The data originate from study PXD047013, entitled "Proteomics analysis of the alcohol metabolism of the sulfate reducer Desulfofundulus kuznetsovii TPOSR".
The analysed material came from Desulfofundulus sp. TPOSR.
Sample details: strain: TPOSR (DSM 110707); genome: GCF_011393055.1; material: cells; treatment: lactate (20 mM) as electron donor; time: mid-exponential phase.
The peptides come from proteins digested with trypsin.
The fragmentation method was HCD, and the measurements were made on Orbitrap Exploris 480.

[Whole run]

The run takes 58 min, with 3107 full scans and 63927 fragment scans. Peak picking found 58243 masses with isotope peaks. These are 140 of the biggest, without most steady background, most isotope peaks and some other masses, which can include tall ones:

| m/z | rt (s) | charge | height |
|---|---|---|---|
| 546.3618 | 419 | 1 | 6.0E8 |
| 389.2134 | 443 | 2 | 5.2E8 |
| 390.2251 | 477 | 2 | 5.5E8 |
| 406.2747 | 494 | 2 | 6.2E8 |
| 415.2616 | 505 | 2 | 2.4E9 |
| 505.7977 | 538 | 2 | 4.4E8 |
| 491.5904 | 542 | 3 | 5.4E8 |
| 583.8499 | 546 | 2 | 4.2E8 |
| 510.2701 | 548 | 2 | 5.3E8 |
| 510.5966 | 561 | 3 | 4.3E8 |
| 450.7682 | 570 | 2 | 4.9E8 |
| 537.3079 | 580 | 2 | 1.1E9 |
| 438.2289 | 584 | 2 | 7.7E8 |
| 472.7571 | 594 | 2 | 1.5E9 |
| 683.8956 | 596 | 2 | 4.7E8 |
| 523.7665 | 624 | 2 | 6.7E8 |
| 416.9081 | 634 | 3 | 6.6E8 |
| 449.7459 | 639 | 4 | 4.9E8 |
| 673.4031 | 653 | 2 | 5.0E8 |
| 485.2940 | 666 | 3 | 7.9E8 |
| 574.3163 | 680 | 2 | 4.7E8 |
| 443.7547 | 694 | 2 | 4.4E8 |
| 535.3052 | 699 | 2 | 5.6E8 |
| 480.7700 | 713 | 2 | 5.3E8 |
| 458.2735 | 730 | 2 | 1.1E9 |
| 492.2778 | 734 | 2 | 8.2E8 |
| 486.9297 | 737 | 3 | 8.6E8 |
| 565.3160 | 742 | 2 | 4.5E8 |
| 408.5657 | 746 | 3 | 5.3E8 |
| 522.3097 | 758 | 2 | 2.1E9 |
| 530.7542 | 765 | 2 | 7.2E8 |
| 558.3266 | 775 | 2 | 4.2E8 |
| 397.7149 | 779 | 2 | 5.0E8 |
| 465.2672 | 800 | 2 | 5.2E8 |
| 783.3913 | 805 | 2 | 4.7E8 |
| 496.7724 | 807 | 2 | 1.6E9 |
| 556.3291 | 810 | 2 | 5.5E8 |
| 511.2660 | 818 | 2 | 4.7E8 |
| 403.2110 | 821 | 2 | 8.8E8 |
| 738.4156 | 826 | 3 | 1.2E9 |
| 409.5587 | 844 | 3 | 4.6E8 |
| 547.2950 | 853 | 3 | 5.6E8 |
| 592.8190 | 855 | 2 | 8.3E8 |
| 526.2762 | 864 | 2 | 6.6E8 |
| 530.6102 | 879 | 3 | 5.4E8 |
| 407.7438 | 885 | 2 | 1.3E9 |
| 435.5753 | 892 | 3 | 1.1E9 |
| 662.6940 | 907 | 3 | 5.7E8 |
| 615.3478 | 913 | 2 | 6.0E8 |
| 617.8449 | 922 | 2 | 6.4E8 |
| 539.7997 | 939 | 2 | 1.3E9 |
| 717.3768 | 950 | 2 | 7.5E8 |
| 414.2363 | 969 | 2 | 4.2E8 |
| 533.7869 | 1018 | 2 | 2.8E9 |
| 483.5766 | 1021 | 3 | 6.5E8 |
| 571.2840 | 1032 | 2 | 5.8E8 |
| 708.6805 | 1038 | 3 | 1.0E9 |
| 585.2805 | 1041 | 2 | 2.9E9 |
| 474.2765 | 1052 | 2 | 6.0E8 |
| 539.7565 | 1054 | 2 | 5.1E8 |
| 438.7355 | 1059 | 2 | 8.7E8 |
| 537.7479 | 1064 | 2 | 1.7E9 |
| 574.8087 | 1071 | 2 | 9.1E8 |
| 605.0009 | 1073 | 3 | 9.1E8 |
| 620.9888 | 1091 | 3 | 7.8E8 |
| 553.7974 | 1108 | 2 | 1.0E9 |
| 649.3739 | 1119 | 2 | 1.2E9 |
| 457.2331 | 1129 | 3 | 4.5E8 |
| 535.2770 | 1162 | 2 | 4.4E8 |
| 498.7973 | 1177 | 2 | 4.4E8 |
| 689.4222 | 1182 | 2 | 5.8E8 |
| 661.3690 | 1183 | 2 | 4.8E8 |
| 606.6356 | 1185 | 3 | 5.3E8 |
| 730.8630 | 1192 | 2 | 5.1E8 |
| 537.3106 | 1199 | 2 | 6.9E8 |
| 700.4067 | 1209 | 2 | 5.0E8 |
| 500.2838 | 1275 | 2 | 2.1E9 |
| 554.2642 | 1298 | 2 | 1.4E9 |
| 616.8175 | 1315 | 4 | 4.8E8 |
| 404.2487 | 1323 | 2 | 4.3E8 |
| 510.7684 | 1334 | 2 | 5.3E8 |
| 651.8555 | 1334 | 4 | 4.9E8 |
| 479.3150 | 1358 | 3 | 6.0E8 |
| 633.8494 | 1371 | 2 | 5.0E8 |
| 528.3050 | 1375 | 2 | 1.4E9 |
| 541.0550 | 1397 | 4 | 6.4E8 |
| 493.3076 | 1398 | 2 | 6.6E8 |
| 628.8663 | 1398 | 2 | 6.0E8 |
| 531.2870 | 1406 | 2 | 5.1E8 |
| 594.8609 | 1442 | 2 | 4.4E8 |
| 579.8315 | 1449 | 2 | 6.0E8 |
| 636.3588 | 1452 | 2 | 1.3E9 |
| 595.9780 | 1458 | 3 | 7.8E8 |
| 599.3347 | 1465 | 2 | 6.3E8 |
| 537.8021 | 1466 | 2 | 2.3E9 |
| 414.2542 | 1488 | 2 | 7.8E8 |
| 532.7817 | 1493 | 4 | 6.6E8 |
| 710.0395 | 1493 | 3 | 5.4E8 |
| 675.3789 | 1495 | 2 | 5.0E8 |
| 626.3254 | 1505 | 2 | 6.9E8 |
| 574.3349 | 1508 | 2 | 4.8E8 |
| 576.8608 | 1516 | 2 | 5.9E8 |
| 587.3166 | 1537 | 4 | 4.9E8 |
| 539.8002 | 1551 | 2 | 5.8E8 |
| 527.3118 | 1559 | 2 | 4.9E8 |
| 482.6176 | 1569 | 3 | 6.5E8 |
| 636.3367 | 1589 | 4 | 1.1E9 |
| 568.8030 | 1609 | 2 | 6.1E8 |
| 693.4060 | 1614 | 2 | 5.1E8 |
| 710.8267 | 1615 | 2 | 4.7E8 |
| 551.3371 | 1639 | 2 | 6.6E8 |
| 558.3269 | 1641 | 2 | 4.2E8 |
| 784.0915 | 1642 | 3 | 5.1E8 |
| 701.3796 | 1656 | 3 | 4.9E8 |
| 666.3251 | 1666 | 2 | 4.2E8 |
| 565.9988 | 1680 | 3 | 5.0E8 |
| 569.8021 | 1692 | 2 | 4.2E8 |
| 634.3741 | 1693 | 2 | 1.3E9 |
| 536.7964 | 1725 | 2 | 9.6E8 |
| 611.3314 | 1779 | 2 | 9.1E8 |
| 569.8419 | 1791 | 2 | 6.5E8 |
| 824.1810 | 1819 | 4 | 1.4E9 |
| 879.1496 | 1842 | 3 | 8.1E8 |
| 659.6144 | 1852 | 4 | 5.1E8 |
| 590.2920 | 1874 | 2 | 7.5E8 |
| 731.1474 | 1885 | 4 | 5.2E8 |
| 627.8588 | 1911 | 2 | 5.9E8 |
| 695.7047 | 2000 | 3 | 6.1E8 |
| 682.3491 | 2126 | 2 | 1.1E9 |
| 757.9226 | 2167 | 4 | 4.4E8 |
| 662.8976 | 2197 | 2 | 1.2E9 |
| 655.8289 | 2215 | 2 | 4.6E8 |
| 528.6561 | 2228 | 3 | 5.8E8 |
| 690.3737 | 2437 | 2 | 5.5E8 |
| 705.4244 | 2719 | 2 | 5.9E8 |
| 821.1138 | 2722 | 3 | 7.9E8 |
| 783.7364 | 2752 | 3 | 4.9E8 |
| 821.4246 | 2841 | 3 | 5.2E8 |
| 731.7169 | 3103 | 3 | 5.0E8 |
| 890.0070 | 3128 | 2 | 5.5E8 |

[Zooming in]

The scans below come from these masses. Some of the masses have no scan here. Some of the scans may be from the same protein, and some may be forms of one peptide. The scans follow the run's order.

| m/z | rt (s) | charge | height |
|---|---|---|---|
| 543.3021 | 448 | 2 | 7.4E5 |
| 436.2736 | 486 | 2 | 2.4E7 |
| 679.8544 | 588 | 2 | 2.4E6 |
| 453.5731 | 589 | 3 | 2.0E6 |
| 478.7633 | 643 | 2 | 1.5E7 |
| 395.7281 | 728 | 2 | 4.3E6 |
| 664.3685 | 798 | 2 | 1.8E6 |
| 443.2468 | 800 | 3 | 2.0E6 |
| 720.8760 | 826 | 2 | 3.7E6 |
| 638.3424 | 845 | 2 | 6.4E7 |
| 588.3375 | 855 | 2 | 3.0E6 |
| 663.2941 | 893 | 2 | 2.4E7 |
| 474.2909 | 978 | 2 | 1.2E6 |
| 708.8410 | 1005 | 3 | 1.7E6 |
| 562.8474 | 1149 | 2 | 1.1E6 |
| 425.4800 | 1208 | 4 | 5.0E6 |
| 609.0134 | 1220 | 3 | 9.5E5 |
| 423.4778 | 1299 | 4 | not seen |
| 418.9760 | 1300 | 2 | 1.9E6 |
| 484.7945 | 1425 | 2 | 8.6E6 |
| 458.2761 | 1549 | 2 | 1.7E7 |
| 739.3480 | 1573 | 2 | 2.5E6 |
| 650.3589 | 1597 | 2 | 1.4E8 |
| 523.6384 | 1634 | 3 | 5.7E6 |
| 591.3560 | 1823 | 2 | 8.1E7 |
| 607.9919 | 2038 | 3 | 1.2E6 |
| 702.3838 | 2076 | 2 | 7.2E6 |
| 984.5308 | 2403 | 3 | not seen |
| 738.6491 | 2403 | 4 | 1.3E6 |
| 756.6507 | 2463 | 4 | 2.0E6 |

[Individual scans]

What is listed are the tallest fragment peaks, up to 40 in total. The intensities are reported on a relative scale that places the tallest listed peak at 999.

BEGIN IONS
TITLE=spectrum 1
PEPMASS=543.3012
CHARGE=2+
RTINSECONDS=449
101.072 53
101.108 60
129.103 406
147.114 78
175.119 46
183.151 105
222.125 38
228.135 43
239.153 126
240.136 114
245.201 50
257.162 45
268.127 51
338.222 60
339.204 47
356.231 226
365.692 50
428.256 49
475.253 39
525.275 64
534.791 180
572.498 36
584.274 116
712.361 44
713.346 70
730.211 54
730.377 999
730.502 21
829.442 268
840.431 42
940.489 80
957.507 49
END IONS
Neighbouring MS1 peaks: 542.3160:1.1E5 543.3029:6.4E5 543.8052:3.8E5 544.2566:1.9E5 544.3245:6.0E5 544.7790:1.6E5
Labelled peaks:
  147.114 y1 +K
  475.253 y4 +DNV
  730.377 y7 +PGT
  365.692 y7²⁺
  829.442 y8 +V
  957.507 y9 +Q
  257.162 b2 +KQ
  356.231 b3 +V
  840.431 b8
  129.103 y1-H2O
  712.361 y7-H2O
  713.346 y7-NH3
  940.489 y9-NH3
  239.153 b2-H2O
  240.136 b2-NH3
  338.222 b3-H2O
  339.204 b3-NH3
  101.108 a1
  534.791 p-NH3²⁺
  228.135 int. QV
  584.274 int. PGTDNV
  101.072 imm Q
What it could be:
#1 KQVPGTDNVK, 0.99
From: Electron transfer flavoprotein small subunit (GFC01_11555, A0A6N7IS37, Desulfofundulus thermobenzoicus)

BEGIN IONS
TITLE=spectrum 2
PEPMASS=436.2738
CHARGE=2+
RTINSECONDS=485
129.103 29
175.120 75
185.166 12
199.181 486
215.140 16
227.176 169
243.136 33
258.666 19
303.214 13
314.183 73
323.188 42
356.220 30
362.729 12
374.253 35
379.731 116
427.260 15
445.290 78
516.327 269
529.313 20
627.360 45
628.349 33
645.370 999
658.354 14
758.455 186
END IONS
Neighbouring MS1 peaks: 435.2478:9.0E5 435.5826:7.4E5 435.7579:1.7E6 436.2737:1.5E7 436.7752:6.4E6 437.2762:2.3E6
Labelled peaks:
  175.120 y1 +R
  303.214 y2 +K
  374.253 y3 +A
  445.290 y4 +A
  516.327 y5 +A
  258.666 y5²⁺
  645.370 y6 +E
  323.188 y6²⁺
  758.455 y7 +I
  379.731 y7²⁺
  227.176 b2 +II
  356.220 b3 +E
  427.260 b4 +A
  627.360 y6-H2O
  628.349 y6-NH3
  314.183 y6-H2O²⁺
  199.181 a2
  215.140 int. IE-CO
  243.136 int. IE
What it could be:
#1 IIEAAAKR, 0.99
From: Beta-ketoacyl-[acyl-carrier-protein] synthase III (fabH, A0A1M6ELZ2, Desulfofundulus thermosubterraneus)

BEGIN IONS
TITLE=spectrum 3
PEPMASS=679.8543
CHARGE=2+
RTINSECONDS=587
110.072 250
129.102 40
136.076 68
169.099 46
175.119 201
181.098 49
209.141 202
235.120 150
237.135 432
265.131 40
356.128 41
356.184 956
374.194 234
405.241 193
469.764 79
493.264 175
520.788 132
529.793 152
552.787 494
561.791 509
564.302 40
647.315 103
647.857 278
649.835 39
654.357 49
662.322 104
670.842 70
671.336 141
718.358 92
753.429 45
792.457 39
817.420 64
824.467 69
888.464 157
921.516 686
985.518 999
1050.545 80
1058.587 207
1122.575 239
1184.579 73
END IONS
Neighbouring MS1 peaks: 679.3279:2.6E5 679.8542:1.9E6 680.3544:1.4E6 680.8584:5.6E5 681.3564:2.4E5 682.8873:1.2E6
Labelled peaks:
  175.119 y1 +R
  647.315 y5
  718.358 y6 +A
  817.420 y7 +V
  888.464 y8 +A
  985.518 y9 +P
  493.264 y9²⁺
  1122.575 y10 +H
  561.791 y10²⁺
  237.135 b2 +HV
  374.194 b3 +H
  654.357 y6-CH4SO
  753.429 y7-CH4SO
  824.467 y8-CH4SO
  921.516 y9-CH4SO
  529.793 y10-CH4SO²⁺
  552.787 y10-H2O²⁺
  356.184 b3-H2O
  209.141 a2
  647.857 p-CH4SO²⁺
  671.336 p-NH3²⁺
  169.099 int. PA
  235.120 int. HP
  110.072 imm H
What it could be:
#1 HVHPAVAPVM[+15.9949]ER, 0.99
From: Nicotinate phosphoribosyltransferase (SAMN02745219_02873, A0A1M6KG07, Desulfofundulus thermosubterraneus)

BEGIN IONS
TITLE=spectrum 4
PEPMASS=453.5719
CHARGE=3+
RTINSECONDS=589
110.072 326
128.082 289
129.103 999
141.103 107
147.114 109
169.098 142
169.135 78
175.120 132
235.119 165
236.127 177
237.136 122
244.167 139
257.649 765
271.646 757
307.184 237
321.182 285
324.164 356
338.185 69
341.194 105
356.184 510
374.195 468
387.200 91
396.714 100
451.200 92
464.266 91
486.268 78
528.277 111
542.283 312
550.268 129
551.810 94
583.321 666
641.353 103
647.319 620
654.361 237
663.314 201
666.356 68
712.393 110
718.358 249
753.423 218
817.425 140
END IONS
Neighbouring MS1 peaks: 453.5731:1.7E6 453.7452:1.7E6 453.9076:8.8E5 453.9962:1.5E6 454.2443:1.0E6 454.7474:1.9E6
The same neutral mass as scan 3, in a different charge state and at about the same time. Shared peaks include scan 3's b2, b3, y1, y5, y6 and y7.
Labelled peaks:
  175.120 y1 +R
  451.200 y3 +M[+15.9949]E
  550.268 y4 +V
  647.319 y5 +P
  324.164 y5²⁺
  718.358 y6 +A
  817.425 y7 +V
  237.136 b2 +HV
  374.195 b3 +H
  236.127 b4²⁺ +P
  542.283 b5 +A
  271.646 b5²⁺
  641.353 b6 +V
  321.182 b6²⁺
  712.393 b7 +A
  528.277 b10²⁺ +PVM[+15.9949]
  387.200 y3-CH4SO
  486.268 y4-CH4SO
  583.321 y5-CH4SO
  654.361 y6-CH4SO
  753.423 y7-CH4SO
  356.184 b3-H2O
  141.103 int. PA-CO
  169.098 int. PA
  235.119 int. HP
  110.072 imm H
What it could be:
#1 HVHPAVAPVM[+15.9949]ER, 0.99
From: Nicotinate phosphoribosyltransferase (SAMN02745219_02873, A0A1M6KG07, Desulfofundulus thermosubterraneus)

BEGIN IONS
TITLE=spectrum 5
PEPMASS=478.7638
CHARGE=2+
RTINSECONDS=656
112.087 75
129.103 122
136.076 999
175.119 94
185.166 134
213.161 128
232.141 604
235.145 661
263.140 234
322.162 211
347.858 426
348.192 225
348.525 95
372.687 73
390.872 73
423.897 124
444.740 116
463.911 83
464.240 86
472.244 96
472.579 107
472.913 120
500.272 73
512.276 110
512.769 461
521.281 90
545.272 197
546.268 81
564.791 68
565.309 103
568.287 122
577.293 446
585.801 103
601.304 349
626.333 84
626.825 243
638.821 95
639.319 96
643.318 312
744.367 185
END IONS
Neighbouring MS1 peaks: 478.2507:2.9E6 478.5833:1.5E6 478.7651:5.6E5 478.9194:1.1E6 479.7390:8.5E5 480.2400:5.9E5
Labelled peaks:
  175.119 y1 +R
  232.141 y2 +G
  546.268 y5 +QGE
  643.318 y6 +P
  322.162 y6²⁺
  744.367 y7 +T
  372.687 y7²⁺
  213.161 b2 +VL
  185.166 a2
  112.087 imm R-NH3
What it could be:
#1 VLTPQGEGR, 0.99
From: Cell fate regulator YaaT, PSP1 superfamily (Controls sporulation, competence, biofilm development) (SAMN02745219_02108, A0A1M6HUS9, Desulfofundulus thermosubterraneus)

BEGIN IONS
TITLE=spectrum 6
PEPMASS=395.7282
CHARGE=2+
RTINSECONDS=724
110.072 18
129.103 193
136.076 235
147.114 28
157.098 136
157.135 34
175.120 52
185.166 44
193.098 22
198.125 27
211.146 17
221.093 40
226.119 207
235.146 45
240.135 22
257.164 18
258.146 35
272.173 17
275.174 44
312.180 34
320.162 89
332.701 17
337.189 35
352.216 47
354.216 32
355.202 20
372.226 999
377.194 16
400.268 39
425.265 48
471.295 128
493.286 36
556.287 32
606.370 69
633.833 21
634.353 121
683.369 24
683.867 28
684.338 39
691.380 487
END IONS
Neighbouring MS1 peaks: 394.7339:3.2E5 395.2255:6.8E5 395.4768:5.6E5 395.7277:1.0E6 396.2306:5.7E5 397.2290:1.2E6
Labelled peaks:
  147.114 y1 +K
  275.174 y2 +Q
  372.226 y3 +P
  471.295 y4 +V
  634.353 y5 +Y
  691.380 y6 +G
  157.098 b2 +VG
  320.162 b3 +Y
  257.164 y2-H2O
  258.146 y2-NH3
  354.216 y3-H2O
  355.202 y3-NH3
  129.103 a2
  193.098 int. GY-CO
  198.125 int. PQ-CO
  221.093 int. GY
  226.119 int. PQ
  136.076 imm Y
What it could be:
#1 VGYVPQK, 0.99
From: Zinc transport system ATP-binding protein (SAMN02745219_02044, A0A1M6HM02, Desulfofundulus thermosubterraneus)

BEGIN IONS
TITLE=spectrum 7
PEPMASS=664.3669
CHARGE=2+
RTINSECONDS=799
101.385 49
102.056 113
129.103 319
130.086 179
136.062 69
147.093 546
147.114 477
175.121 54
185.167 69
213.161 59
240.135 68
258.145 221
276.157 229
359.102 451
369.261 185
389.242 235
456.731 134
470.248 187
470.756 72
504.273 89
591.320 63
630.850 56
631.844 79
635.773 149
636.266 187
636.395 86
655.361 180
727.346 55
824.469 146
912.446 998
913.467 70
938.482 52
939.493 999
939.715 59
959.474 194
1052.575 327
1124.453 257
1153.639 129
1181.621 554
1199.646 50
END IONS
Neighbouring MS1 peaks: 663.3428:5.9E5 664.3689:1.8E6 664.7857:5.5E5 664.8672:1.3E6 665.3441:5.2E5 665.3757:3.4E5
Labelled peaks:
  147.114 y1 +K
  276.157 y2 +E
  389.242 y3 +L
  504.273 y4 +D
  959.474 y9
  213.161 b2 +VI
  369.261 b3 +R
  824.469 b8
  939.493 b9 +D
  470.248 b9²⁺
  1052.575 b10 +L
  1181.621 b11 +E
  591.320 b11²⁺
  129.103 y1-H2O
  130.086 y1-NH3
  258.145 y2-H2O
  185.167 a2
  655.361 p-H2O²⁺
  102.056 imm E
What it could be:
#1 VIRPATGEDLEK, 0.99
From: Cell fate regulator YaaT, PSP1 superfamily (Controls sporulation, competence, biofilm development) (SAMN02745219_02108, A0A1M6HUS9, Desulfofundulus thermosubterraneus)

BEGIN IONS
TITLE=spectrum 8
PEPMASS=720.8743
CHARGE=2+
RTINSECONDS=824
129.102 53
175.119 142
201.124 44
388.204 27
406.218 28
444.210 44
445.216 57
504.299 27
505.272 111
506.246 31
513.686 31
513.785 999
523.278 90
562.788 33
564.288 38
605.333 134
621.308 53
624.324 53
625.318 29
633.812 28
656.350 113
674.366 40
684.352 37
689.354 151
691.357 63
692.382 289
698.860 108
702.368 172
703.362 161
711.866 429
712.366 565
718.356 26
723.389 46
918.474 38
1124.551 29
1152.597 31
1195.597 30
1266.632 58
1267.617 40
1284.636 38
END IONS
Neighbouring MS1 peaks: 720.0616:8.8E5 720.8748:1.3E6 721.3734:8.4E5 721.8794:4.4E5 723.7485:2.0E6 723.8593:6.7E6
Labelled peaks:
  175.119 y1 +R
  523.278 y4 +PHN
  624.324 y5 +T
  723.389 y6 +V
  513.785 y8²⁺ +FR
  656.350 y11²⁺ +VAD
  718.356 b6
  918.474 b8 +VT
  1152.597 b10 +PH
  1266.632 b11 +N
  633.812 b11²⁺
  506.246 y4-NH3
  505.272 y8-NH3²⁺
  1124.551 y9-NH3
  562.788 y9-NH3²⁺
  1195.597 y10-NH3
  201.124 a2
  711.866 p-H2O²⁺
  712.366 p-NH3²⁺
  504.299 int. FRVT
What it could be:
#1 EVADFRVTPHNR, 0.99
From: Nicotinate phosphoribosyltransferase (SAMN02745219_02873, A0A1M6KG07, Desulfofundulus thermosubterraneus)

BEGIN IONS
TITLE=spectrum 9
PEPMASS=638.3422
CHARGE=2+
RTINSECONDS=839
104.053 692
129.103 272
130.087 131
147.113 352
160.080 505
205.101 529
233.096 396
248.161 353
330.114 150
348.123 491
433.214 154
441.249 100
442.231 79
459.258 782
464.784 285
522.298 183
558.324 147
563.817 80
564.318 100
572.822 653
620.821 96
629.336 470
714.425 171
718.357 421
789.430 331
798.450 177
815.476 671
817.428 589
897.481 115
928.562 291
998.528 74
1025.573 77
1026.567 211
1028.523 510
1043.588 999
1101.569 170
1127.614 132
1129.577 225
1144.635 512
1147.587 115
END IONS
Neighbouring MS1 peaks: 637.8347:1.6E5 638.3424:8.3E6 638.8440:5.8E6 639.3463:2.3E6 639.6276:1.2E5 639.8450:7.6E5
Labelled peaks:
  147.113 y1 +K
  248.161 y2 +T
  459.258 y4 +PN
  558.324 y5 +V
  714.425 y6 +R
  815.476 y7 +T
  928.562 y8 +I
  464.784 y8²⁺
  1043.588 y9 +D
  522.298 y9²⁺
  1144.635 y10 +T
  572.822 y10²⁺
  233.096 b2 +MT
  348.123 b3 +D
  718.357 b6 +ITR
  817.428 b7 +V
  1028.523 b9 +PN
  1129.577 b10 +T
  129.103 y1-H2O
  130.087 y1-NH3
  441.249 y4-H2O
  442.231 y4-NH3
  798.450 y7-NH3
  1025.573 y9-H2O
  1026.567 y9-NH3
  1127.614 y10-NH3
  563.817 y10-H2O²⁺
  330.114 b3-H2O
  205.101 a2
  789.430 a7
  1101.569 a10
  629.336 p-H2O²⁺
  104.053 imm M
  564.318 y10-H2O²⁺ M+1
What it could be:
#1 MTDITRVPNTK, 0.99
From: Chemotaxis protein CheW (SAMN02745219_00455, A0A1M6BNE9, Desulfofundulus thermosubterraneus)

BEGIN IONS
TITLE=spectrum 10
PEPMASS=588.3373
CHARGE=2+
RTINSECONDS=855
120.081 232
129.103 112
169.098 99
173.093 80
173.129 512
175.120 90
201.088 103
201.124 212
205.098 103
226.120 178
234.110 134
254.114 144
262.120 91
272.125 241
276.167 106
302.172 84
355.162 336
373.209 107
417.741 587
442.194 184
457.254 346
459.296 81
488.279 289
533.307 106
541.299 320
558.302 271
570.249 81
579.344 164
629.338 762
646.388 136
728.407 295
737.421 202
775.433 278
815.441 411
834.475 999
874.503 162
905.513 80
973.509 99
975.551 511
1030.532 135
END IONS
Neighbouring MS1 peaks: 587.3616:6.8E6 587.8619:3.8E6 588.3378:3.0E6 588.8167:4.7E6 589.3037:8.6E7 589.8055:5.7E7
Labelled peaks:
  175.120 y1 +R
  276.167 y2 +T
  533.307 y4 +KE
  646.388 y5 +L
  775.433 y6 +E
  874.503 y7 +V
  975.551 y8 +T
  488.279 y8²⁺
  201.124 b2 +TV
  302.172 b3 +T
  173.129 a2
What it could be:
#1 TVTVELKETR, 0.99
From: Cell fate regulator YaaT, PSP1 superfamily (Controls sporulation, competence, biofilm development) (SAMN02745219_02108, A0A1M6HUS9, Desulfofundulus thermosubterraneus)
Probably mixed in: FGGTSVATPQGR [z=2] - b2 205.098, b3 262.120, y4 457.254, y5 558.302, y6 629.338, y7 728.407, y8 815.441, y10 973.509, y11 1030.532

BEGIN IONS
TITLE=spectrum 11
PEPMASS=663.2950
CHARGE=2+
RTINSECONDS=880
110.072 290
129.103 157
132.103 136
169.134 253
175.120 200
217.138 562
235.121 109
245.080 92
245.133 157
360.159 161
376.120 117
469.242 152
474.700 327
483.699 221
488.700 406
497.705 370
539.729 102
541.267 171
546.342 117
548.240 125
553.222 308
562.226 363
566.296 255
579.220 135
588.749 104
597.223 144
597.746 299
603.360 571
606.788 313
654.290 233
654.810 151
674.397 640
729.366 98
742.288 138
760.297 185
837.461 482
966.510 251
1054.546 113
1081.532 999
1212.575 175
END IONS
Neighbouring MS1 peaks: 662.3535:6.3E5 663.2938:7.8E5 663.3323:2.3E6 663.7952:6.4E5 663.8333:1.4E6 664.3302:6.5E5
Labelled peaks:
  132.103 y1 +L
  469.242 y4 +HEA
  566.296 y5 +P
  729.366 y6 +Y
  548.240 y9²⁺ +DNH
  597.223 b5
  760.297 b6 +Y
  497.705 b8²⁺ +PH
  562.226 b9²⁺ +E
  597.746 b10²⁺ +A
  539.729 y9-NH3²⁺
  579.220 b5-H2O
  742.288 b6-H2O
  488.700 b8-H2O²⁺
  553.222 b9-H2O²⁺
  588.749 b10-H2O²⁺
  654.290 p-H2O²⁺
  110.072 imm H
What it could be:
#1 ETDNHYPHEAL, 0.99
From: Beta-ketoacyl-[acyl-carrier-protein] synthase III (fabH, A0A1M6ELZ2, Desulfofundulus thermosubterraneus)

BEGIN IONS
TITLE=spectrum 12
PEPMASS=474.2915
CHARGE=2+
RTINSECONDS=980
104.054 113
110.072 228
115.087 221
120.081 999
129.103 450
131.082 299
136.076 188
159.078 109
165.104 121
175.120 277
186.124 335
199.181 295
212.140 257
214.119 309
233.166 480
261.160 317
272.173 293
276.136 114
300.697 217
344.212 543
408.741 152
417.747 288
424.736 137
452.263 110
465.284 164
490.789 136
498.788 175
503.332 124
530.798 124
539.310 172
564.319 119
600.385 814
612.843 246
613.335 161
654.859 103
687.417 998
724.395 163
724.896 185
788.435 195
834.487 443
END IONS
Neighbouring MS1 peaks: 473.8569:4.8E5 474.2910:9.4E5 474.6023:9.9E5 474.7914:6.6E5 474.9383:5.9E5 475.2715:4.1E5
Labelled peaks:
  175.120 y1 +R
  503.332 y4 +KLS
  600.385 y5 +P
  300.697 y5²⁺
  687.417 y6 +S
  344.212 y6²⁺
  834.487 y7 +F
  417.747 y7²⁺
  261.160 b2 +IF
  408.741 y7-H2O²⁺
  233.166 a2
  465.284 p-H2O²⁺
  120.081 imm F
What it could be:
#1 IFSPKLSR, 0.99
From: Electron transfer flavoprotein small subunit (GFC01_11555, A0A6N7IS37, Desulfofundulus thermobenzoicus)

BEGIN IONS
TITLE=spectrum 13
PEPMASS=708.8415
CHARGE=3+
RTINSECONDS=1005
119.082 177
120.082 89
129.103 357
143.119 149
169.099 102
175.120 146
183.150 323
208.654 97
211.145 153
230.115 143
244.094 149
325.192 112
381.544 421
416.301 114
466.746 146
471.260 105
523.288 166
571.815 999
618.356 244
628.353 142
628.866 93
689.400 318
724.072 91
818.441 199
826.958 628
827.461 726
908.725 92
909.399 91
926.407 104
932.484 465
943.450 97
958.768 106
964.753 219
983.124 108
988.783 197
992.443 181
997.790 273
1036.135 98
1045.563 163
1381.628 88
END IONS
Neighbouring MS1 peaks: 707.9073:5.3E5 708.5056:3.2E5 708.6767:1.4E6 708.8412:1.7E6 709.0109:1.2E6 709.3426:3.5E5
Labelled peaks: nothing assigned
What it could be: unknown

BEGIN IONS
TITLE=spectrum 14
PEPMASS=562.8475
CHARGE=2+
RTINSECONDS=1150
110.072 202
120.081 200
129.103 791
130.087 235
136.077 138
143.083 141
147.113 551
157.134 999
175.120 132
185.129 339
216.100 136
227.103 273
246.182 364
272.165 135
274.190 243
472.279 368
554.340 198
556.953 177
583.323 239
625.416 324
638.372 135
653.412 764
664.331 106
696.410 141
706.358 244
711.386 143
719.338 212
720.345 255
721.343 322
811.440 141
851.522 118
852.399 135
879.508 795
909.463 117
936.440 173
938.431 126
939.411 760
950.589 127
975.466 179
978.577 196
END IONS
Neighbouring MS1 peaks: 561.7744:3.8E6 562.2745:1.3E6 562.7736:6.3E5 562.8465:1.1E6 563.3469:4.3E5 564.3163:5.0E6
Labelled peaks:
  147.113 y1 +K
  246.182 y2 +V
  472.279 y4 +PE
  554.340 b6
  653.412 b7 +V
  879.508 b9 +PE
  978.577 b10 +V
  129.103 y1-H2O
  130.087 y1-NH3
  625.416 a7
What it could be:
#1 RGVLAGVPEVK, 0.75
#2 another sequence or form, 0.25
From: Nicotinate phosphoribosyltransferase (SAMN02745219_02873, A0A1M6KG07, Desulfofundulus thermosubterraneus), if the peptide is right

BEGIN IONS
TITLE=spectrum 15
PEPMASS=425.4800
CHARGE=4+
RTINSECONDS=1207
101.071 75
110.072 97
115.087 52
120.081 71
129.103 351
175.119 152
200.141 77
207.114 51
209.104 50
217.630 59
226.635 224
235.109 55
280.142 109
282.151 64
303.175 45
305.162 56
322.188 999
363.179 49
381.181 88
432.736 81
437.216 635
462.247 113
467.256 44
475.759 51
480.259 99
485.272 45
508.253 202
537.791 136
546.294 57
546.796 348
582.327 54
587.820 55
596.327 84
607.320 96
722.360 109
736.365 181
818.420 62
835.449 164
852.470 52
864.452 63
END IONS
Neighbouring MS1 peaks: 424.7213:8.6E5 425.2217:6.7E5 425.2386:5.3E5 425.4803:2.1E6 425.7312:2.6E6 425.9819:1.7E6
Labelled peaks:
  175.119 y1 +R
  322.188 y2 +F
  437.216 y3 +D
  508.253 y4 +A
  607.320 y5 +V
  736.365 y6 +E
  864.452 y7 +K
  432.736 y7²⁺
  546.294 y9²⁺ +NL
  280.142 b3 +AAH
  480.259 b5 +TV
  722.360 b7 +QN
  835.449 b8 +L
  546.796 b10²⁺ +KE
  596.327 b11²⁺ +V
  305.162 y2-NH3
  363.179 b4-H2O
  462.247 b5-H2O
  818.420 b8-NH3
  537.791 b10-H2O²⁺
  587.820 b11-NH3²⁺
  115.087 a2
  209.104 int. AH
  485.272 int. NLKE
  101.071 imm Q
  110.072 imm H
  120.081 imm F
What it could be:
#1 AAHTVQNLKEVADFR, 0.99
From: Nicotinate phosphoribosyltransferase (SAMN02745219_02873, A0A1M6KG07, Desulfofundulus thermosubterraneus)

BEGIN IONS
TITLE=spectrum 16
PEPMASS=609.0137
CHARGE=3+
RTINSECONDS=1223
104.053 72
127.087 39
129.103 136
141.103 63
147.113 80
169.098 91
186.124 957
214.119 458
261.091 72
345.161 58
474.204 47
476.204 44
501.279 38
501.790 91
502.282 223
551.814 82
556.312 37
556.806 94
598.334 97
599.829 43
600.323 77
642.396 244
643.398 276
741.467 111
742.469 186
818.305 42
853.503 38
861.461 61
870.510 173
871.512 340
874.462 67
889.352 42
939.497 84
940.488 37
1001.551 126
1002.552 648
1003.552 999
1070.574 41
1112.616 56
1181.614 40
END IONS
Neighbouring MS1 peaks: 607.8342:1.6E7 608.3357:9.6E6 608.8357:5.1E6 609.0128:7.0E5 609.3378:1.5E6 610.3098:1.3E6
Against scan 7, the neutral mass is about 497.30 Da heavier. Shared peaks include scan 7's b9, b11 and y1. Moved by the same mass: scan 7's y4 to 1001.551 (y9 here).
Labelled peaks:
  147.113 y1 +K
  1001.551 y9
  501.279 y9²⁺
  939.497 b9
  1181.614 b11 +LE
  129.103 y1-H2O
  1112.616 y10-H2O
  556.806 y10-H2O²⁺
What it could be:
#1 VIRPATGEDLEKIAANK, 0.90
From: Cell fate regulator YaaT, PSP1 superfamily (Controls sporulation, competence, biofilm development) (SAMN02745219_02108, A0A1M6HUS9, Desulfofundulus thermosubterraneus)

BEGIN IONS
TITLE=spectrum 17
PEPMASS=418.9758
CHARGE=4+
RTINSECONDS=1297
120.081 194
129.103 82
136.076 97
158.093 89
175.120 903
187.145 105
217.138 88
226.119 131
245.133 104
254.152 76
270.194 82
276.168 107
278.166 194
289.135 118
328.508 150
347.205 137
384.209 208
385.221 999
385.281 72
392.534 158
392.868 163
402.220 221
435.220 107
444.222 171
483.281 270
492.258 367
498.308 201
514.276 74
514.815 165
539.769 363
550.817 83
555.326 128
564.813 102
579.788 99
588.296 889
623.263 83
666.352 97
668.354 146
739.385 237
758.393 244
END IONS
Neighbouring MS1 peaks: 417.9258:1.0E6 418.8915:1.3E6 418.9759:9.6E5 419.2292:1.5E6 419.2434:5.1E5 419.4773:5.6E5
Labelled peaks:
  175.120 y1 +R
  276.168 y2 +T
  347.205 y3 +A
  444.222 y4 +D[-18.0106]
  539.769 y9²⁺
  588.296 y10²⁺ +P
  392.534 y10³⁺
  270.194 b2 +RL
  385.221 b3 +D
  498.308 b4 +L
  483.281 b8²⁺
  564.813 b9²⁺ +Y
  158.093 y1-NH3
  579.788 y10-NH3²⁺
  136.076 imm Y
  392.868 y10³⁺ M+1
What it could be:
#1 RLDLPVRDYTD[-18.0106]ATR, 0.80
#2 RLDLPVRDYT[-18.0106]DATR, 0.10
The site of the modification is ambiguous.
From: Chemotaxis protein CheW (SAMN02745219_00455, A0A1M6BNE9, Desulfofundulus thermosubterraneus)

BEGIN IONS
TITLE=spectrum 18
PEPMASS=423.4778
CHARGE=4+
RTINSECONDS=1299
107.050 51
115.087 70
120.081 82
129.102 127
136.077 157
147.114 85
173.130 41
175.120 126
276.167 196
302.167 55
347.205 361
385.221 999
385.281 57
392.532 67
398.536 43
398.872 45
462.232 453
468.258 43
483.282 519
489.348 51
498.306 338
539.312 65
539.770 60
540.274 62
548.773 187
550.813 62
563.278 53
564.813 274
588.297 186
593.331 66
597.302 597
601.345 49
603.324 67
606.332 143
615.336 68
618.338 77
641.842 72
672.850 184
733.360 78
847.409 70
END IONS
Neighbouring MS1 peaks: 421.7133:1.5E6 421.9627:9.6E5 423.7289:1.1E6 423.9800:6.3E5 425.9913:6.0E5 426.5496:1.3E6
Labelled peaks:
  175.120 y1 +R
  276.167 y2 +T
  347.205 y3 +A
  462.232 y4 +D
  563.278 y5 +T
  548.773 y9²⁺
  597.302 y10²⁺ +P
  398.536 y10³⁺
  385.221 b3 +RLD
  498.306 b4 +L
  483.282 b8²⁺
  564.813 b9²⁺ +Y
  615.336 b10²⁺ +T
  672.850 b11²⁺ +D
  539.770 y9-H2O²⁺
  588.297 y10-H2O²⁺
  606.332 b10-H2O²⁺
  468.258 int. PVRD
  136.077 imm Y
  398.872 y10³⁺ M+1
  540.274 y9-H2O²⁺ M+1
What it could be:
#1 RLDLPVRDYTDATR, 0.99
From: Chemotaxis protein CheW (SAMN02745219_00455, A0A1M6BNE9, Desulfofundulus thermosubterraneus)

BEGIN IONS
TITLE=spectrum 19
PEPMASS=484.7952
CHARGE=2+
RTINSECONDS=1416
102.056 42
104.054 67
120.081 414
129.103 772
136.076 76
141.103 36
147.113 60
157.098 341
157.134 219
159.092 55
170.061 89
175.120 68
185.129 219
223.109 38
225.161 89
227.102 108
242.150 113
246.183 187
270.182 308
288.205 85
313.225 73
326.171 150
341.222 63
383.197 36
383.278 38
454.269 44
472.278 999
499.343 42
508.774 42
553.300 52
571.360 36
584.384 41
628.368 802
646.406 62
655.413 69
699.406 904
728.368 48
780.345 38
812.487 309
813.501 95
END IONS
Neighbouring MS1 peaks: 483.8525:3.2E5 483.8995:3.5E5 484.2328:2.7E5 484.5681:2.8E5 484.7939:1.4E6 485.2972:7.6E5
Labelled peaks:
  147.113 y1 +K
  246.183 y2 +V
  472.278 y4 +PE
  628.368 y6 +GV
  699.406 y7 +A
  812.487 y8 +L
  157.098 b2 +GV
  270.182 b3 +L
  341.222 b4 +A
  454.269 y4-H2O
  129.103 a2
  313.225 a4
  157.134 int. LA-CO
  185.129 int. LA
  227.102 int. PE
  242.150 int. LAG
  326.171 int. VPE
  383.197 int. GVPE
  102.056 imm E
What it could be:
#1 GVLAGVPEVK, 0.99
From: Nicotinate phosphoribosyltransferase (SAMN02745219_02873, A0A1M6KG07, Desulfofundulus thermosubterraneus)

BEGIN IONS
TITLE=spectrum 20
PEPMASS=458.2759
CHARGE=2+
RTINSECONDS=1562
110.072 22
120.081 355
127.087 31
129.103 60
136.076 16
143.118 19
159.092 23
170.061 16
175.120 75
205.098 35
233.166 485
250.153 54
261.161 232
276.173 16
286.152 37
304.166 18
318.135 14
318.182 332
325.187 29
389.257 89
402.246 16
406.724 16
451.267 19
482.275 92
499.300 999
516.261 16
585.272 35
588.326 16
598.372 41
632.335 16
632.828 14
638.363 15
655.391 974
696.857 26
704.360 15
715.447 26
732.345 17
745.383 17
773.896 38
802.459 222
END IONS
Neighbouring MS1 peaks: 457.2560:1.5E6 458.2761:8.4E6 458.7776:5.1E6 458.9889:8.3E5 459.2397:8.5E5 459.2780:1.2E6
Labelled peaks:
  175.120 y1 +R
  402.246 y3 +VQ
  499.300 y4 +P
  250.153 y4²⁺
  598.372 y5 +V
  655.391 y6 +G
  802.459 y7 +F
  261.161 b2 +LF
  318.182 b3 +G
  286.152 y2-NH3
  482.275 y4-NH3
  638.363 y6-NH3
  233.166 a2
  205.098 int. FG
  304.166 int. FGV
  325.187 int. PVQ
  120.081 imm F
What it could be:
#1 LFGVPVQR, 0.99
From: Zinc transport system ATP-binding protein (SAMN02745219_02044, A0A1M6HM02, Desulfofundulus thermosubterraneus)

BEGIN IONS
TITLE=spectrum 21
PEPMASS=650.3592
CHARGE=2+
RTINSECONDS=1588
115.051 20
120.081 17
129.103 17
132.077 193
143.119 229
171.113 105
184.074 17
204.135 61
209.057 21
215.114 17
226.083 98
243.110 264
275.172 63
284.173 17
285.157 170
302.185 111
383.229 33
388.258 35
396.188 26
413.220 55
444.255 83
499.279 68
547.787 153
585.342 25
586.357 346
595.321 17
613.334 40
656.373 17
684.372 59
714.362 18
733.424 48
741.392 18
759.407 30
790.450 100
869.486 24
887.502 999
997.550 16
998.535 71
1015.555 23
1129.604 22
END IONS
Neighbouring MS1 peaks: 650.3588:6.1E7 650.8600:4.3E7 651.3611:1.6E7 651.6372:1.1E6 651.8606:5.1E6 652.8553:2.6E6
Labelled peaks:
  204.135 y2 +GK
  275.172 y3 +A
  388.258 y4 +L
  586.357 y6 +PT
  733.424 y7 +F
  790.450 y8 +G
  887.502 y9 +P
  444.255 y9²⁺
  1015.555 y10 +Q
  1129.604 y11 +N
  171.113 b2 +GI
  285.157 b3 +N
  413.220 b4 +Q
  714.362 b7 +PGF
  129.103 y1-H2O
  869.486 y9-H2O
  997.550 y10-H2O
  998.535 y10-NH3
  499.279 y10-H2O²⁺
  613.334 y12-NH3²⁺
  396.188 b4-NH3
  143.119 a2
  215.114 int. NQ-CO
  243.110 int. NQ
  383.229 int. PTLA
  120.081 imm F
What it could be:
#1 GINQPGFPTLAGK, 0.99
From: Electron transfer flavoprotein small subunit (GFC01_11555, A0A6N7IS37, Desulfofundulus thermobenzoicus)

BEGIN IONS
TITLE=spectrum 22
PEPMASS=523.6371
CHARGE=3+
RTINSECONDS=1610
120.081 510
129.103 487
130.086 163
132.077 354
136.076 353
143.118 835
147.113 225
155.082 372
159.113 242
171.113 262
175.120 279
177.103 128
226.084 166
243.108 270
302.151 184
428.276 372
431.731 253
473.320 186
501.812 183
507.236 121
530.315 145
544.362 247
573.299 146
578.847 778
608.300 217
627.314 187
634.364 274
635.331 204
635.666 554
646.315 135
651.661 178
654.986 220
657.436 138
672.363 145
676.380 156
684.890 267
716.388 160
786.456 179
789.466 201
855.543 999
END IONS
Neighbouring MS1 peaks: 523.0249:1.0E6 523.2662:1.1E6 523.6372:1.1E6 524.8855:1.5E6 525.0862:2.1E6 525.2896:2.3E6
Compared with scan 21, the neutral mass is about 269.19 Da heavier. Recurring here: scan 21's b2. Shifted by that mass, divided by the ion's charge: that scan's y2 to 473.320 (y4 here), y3 to 544.362 (y5 here), y4 to 657.436 (y6 here), y6 to 855.543 (y8 here), y9²⁺ to 578.847 (y11²⁺ here).
Labelled peaks:
  175.120 y1 +R
  473.320 y4 +GKL
  544.362 y5 +A
  657.436 y6 +L
  855.543 y8 +PT
  428.276 y8²⁺
  501.812 y9²⁺ +F
  530.315 y10²⁺ +G
  578.847 y11²⁺ +P
  171.113 b2 +GI
  634.364 y12-NH3²⁺
  143.118 a2
  155.082 int. PG
  243.108 int. NQ
  302.151 int. PGF
  120.081 imm F
What it could be:
#1 GINQPGFPTLAGKLR, 0.99
From: Electron transfer flavoprotein small subunit (GFC01_11555, A0A6N7IS37, Desulfofundulus thermobenzoicus)

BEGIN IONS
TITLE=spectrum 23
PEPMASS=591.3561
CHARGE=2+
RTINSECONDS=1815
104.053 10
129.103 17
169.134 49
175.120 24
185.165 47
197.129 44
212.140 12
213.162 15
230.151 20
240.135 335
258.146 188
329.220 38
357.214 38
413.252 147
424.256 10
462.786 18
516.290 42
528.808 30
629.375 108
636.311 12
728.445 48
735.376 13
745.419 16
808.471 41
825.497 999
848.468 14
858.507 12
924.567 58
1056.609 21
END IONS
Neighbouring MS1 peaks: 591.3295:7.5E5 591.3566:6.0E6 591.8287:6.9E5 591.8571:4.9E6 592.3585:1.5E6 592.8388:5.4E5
Labelled peaks:
  175.120 y1 +R
  516.290 y4 +NLN
  629.375 y5 +I
  728.445 y6 +V
  825.497 y7 +P
  413.252 y7²⁺
  924.567 y8 +V
  462.786 y8²⁺
  258.146 b3 +GSI
  357.214 b4 +V
  808.471 y7-NH3
  240.135 b3-H2O
  230.151 a3
  329.220 a4
  169.134 int. VP-CO
  197.129 int. VP
  424.256 int. PVIN
What it could be:
#1 GSIVPVINLNR, 0.99
From: Chemotaxis protein CheW (SAMN02745219_00455, A0A1M6BNE9, Desulfofundulus thermosubterraneus)
Probably mixed in: VIVVHGDQVVMEPTLEEALKR [z=4] - b2 213.162, y6 745.419, b8 848.468, y7 858.507, y9 1056.609

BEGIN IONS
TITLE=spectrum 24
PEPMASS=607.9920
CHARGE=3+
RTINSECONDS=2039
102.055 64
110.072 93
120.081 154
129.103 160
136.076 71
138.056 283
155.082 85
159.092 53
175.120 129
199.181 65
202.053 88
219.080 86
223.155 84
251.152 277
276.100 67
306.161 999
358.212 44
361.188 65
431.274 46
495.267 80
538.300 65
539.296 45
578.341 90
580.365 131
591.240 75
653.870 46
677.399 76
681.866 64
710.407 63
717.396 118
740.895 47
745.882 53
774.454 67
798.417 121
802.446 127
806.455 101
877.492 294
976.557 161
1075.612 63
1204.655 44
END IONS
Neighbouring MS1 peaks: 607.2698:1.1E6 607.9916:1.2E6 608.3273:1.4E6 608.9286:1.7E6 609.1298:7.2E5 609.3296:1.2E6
Labelled peaks:
  175.120 y1 +R
  431.274 y4 +AGK
  578.341 y5 +F
  677.399 y6 +V
  806.455 y7 +E
  877.492 y8 +A
  976.557 y9 +V
  1075.612 y10 +V
  1204.655 y11 +E
  681.866 y13²⁺ +GT
  717.396 y14²⁺ +A
  802.446 y16²⁺ +GL
  219.080 b2 +AM[+15.9949]
  276.100 b3 +G
  155.082 b2-CH4SO
  102.055 imm E
  120.081 imm F
What it could be:
#1 AM[+15.9949]GLAGTEVVAEVFAGKR, 0.99
From: Nicotinate phosphoribosyltransferase (SAMN02745219_02873, A0A1M6KG07, Desulfofundulus thermosubterraneus)

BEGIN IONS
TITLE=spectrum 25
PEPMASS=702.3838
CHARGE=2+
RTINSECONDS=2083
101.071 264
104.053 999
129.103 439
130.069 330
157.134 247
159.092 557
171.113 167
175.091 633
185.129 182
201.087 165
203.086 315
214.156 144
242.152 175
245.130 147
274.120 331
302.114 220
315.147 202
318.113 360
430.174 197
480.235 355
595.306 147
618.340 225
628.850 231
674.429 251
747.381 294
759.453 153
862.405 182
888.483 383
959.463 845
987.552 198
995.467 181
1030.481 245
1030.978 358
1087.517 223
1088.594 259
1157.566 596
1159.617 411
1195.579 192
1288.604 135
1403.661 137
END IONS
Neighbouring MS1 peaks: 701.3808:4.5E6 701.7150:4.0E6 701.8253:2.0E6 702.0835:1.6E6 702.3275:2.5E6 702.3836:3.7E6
Labelled peaks:
  888.483 y8
  987.552 y9 +V
  1088.594 y10 +T
  628.850 y12²⁺ +PA
  245.130 b2 +FP
What it could be:
#1 FPATVEEVVLSGR, 0.90
From: Zinc transport system ATP-binding protein (SAMN02745219_02044, A0A1M6HM02, Desulfofundulus thermosubterraneus)

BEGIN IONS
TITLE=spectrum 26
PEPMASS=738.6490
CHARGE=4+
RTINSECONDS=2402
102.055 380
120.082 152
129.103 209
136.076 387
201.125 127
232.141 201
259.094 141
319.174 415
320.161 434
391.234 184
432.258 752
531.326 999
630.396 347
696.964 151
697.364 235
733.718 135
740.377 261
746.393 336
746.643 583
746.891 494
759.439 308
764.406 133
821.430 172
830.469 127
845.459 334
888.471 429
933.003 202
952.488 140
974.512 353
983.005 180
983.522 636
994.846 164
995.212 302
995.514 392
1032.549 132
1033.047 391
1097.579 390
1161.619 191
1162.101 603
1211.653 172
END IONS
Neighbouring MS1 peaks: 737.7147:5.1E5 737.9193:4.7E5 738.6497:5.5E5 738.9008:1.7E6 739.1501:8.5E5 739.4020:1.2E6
Labelled peaks:
  232.141 y2 +GR
  319.174 y3 +S
  432.258 y4 +L
  531.326 y5 +V
  630.396 y6 +V
  759.439 y7 +E
  320.161 b3 +VGY
  1032.549 b19²⁺
  974.512 b18-NH3²⁺
  129.103 a2
  201.125 int. TV
  259.094 int. EE
  102.055 imm E
  120.082 imm F
  136.076 imm Y
What it could be:
#1 VGYVPQKATSFDVRFPATVEEVVLSGR, 0.90
From: Zinc transport system ATP-binding protein (SAMN02745219_02044, A0A1M6HM02, Desulfofundulus thermosubterraneus)

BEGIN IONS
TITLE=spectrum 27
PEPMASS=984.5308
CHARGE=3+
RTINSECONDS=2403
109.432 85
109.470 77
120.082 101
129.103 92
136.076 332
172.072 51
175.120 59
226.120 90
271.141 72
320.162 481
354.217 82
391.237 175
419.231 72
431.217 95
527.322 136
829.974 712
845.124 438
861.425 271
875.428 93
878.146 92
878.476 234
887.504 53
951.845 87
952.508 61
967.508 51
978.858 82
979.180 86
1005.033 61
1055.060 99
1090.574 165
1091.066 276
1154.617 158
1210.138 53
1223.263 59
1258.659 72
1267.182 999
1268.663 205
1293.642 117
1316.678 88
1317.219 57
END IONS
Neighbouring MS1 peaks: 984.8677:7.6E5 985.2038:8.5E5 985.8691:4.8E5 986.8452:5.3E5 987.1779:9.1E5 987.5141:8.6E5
Labelled peaks:
  175.120 y1 +R
  829.974 y15²⁺
  1055.060 y19²⁺
  1090.574 y20²⁺ +A
  1154.617 y21²⁺ +K
  1267.182 y23²⁺ +PQ
  878.146 y24³⁺ +V
  320.162 b3 +VGY
  419.231 b4 +V
  1293.642 b12
  1317.219 b24²⁺
  878.476 y16-H2O²⁺
  952.508 y17-NH3²⁺
  1210.138 y22-NH3²⁺
  1258.659 y23-NH3²⁺
  129.103 a2
  391.237 a4
  978.858 p-NH3³⁺
  226.120 int. PQ
  354.217 int. PQK
  120.082 imm F
  136.076 imm Y
  1091.066 y20²⁺ M+1
What it could be:
#1 VGYVPQKATSFDVRFPATVEEVVLSGR, 0.90
From: Zinc transport system ATP-binding protein (SAMN02745219_02044, A0A1M6HM02, Desulfofundulus thermosubterraneus)

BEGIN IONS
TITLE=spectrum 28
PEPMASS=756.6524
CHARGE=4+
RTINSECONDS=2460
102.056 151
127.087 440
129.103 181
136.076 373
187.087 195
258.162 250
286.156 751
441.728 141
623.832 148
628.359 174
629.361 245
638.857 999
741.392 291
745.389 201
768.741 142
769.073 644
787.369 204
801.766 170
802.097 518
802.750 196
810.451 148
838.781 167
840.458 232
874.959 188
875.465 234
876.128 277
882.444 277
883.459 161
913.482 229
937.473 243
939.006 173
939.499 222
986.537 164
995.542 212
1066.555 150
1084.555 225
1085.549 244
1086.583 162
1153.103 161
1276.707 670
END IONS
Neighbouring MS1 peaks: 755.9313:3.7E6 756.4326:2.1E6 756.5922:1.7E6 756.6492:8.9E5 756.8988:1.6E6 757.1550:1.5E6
Labelled peaks:
  745.389 y7
  882.444 y8 +H
  441.728 y8²⁺
  995.542 y9 +L
  1066.555 y10 +A
  1276.707 y12 +PL
  638.857 y12²⁺
  913.482 y26³⁺
  286.156 b2 +VW
  1085.549 b9-H2O
  258.162 a2
  102.056 imm E
  136.076 imm Y
What it could be:
#1 VWINVDRYGNTSAASIPLALHEALEAGR, 0.60
#2 another sequence or form, 0.40
From: Beta-ketoacyl-[acyl-carrier-protein] synthase III (fabH, A0A1M6ELZ2, Desulfofundulus thermosubterraneus), if the peptide is right

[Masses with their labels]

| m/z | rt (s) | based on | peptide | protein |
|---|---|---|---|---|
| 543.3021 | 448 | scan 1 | KQVPGTDNVK | Electron transfer flavoprotein small subunit (A0A6N7IS37) |
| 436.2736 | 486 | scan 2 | IIEAAAKR | fabH |
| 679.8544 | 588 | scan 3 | HVHPAVAPVM[+15.9949]ER | Nicotinate phosphoribosyltransferase (A0A1M6KG07) |
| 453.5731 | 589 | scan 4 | HVHPAVAPVM[+15.9949]ER | Nicotinate phosphoribosyltransferase (A0A1M6KG07) |
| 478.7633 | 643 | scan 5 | VLTPQGEGR | Cell fate regulator YaaT, PSP1 superfamily (Controls sporulation, competence, biofilm development) (A0A1M6HUS9) |
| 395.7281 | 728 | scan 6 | VGYVPQK | Zinc transport system ATP-binding protein (A0A1M6HM02) |
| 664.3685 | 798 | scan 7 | VIRPATGEDLEK | Cell fate regulator YaaT, PSP1 superfamily (Controls sporulation, competence, biofilm development) (A0A1M6HUS9) |
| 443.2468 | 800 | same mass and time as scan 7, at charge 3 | VIRPATGEDLEK | Cell fate regulator YaaT, PSP1 superfamily (Controls sporulation, competence, biofilm development) (A0A1M6HUS9) |
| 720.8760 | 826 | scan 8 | EVADFRVTPHNR | Nicotinate phosphoribosyltransferase (A0A1M6KG07) |
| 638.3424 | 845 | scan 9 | MTDITRVPNTK | Chemotaxis protein CheW (A0A1M6BNE9) |
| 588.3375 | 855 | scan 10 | TVTVELKETR | Cell fate regulator YaaT, PSP1 superfamily (Controls sporulation, competence, biofilm development) (A0A1M6HUS9) |
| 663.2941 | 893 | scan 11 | ETDNHYPHEAL | fabH |
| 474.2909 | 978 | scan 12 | IFSPKLSR | Electron transfer flavoprotein small subunit (A0A6N7IS37) |
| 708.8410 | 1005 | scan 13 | no label | - |
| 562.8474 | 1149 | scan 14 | RGVLAGVPEVK (uncertain) | Nicotinate phosphoribosyltransferase (A0A1M6KG07), if the peptide is right |
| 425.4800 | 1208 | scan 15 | AAHTVQNLKEVADFR | Nicotinate phosphoribosyltransferase (A0A1M6KG07) |
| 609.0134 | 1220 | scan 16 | VIRPATGEDLEKIAANK | Cell fate regulator YaaT, PSP1 superfamily (Controls sporulation, competence, biofilm development) (A0A1M6HUS9) |
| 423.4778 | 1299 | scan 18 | RLDLPVRDYTDATR | Chemotaxis protein CheW (A0A1M6BNE9) |
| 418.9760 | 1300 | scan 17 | RLDLPVRDYTD[-18.0106]ATR (site uncertain) | Chemotaxis protein CheW (A0A1M6BNE9) |
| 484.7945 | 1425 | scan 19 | GVLAGVPEVK | Nicotinate phosphoribosyltransferase (A0A1M6KG07) |
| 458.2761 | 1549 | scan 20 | LFGVPVQR | Zinc transport system ATP-binding protein (A0A1M6HM02) |
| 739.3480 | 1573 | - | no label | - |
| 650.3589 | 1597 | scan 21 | GINQPGFPTLAGK | Electron transfer flavoprotein small subunit (A0A6N7IS37) |
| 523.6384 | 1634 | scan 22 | GINQPGFPTLAGKLR | Electron transfer flavoprotein small subunit (A0A6N7IS37) |
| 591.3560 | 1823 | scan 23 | GSIVPVINLNR | Chemotaxis protein CheW (A0A1M6BNE9) |
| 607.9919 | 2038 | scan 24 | AM[+15.9949]GLAGTEVVAEVFAGKR | Nicotinate phosphoribosyltransferase (A0A1M6KG07) |
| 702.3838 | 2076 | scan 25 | FPATVEEVVLSGR | Zinc transport system ATP-binding protein (A0A1M6HM02) |
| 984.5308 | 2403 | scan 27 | VGYVPQKATSFDVRFPATVEEVVLSGR | Zinc transport system ATP-binding protein (A0A1M6HM02) |
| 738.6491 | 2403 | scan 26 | VGYVPQKATSFDVRFPATVEEVVLSGR | Zinc transport system ATP-binding protein (A0A1M6HM02) |
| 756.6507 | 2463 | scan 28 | VWINVDRYGNTSAASIPLALHEALEAGR (uncertain) | fabH, if the peptide is right |

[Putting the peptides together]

- Scans 1, 12, 21 and 22: 4 peptides of Electron transfer flavoprotein small subunit (GFC01_11555, A0A6N7IS37, Desulfofundulus thermobenzoicus). These scans cover residues 8-17, 181-195 and 228-235 of its 262 residues.
- Scans 2 and 11: 2 peptides of Beta-ketoacyl-[acyl-carrier-protein] synthase III (fabH, A0A1M6ELZ2, Desulfofundulus thermosubterraneus). These scans cover residues 263-270 and 341-351 of its 351 residues. Scan 28 may belong here too.
- Scans 3, 4, 8, 15, 19 and 24: 5 peptides of Nicotinate phosphoribosyltransferase (SAMN02745219_02873, A0A1M6KG07, Desulfofundulus thermosubterraneus). These scans cover residues 3-23, 51-78 and 153-164 of its 347 residues. Scan 14 may belong here too.
- Scans 5, 7, 10 and 16: 4 peptides of Cell fate regulator YaaT, PSP1 superfamily (Controls sporulation, competence, biofilm development) (SAMN02745219_02108, A0A1M6HUS9, Desulfofundulus thermosubterraneus). These scans cover residues 64-80, 227-235 and 245-254 of its 308 residues.
- Scans 6, 20, 25, 26 and 27: 4 peptides of Zinc transport system ATP-binding protein (SAMN02745219_02044, A0A1M6HM02, Desulfofundulus thermosubterraneus). These scans cover residues 63-70 and 77-103 of its 248 residues.
- Scans 9, 17, 18 and 23: 3 peptides of Chemotaxis protein CheW (SAMN02745219_00455, A0A1M6BNE9, Desulfofundulus thermosubterraneus). These scans cover residues 30-40 and 51-75 of its 137 residues.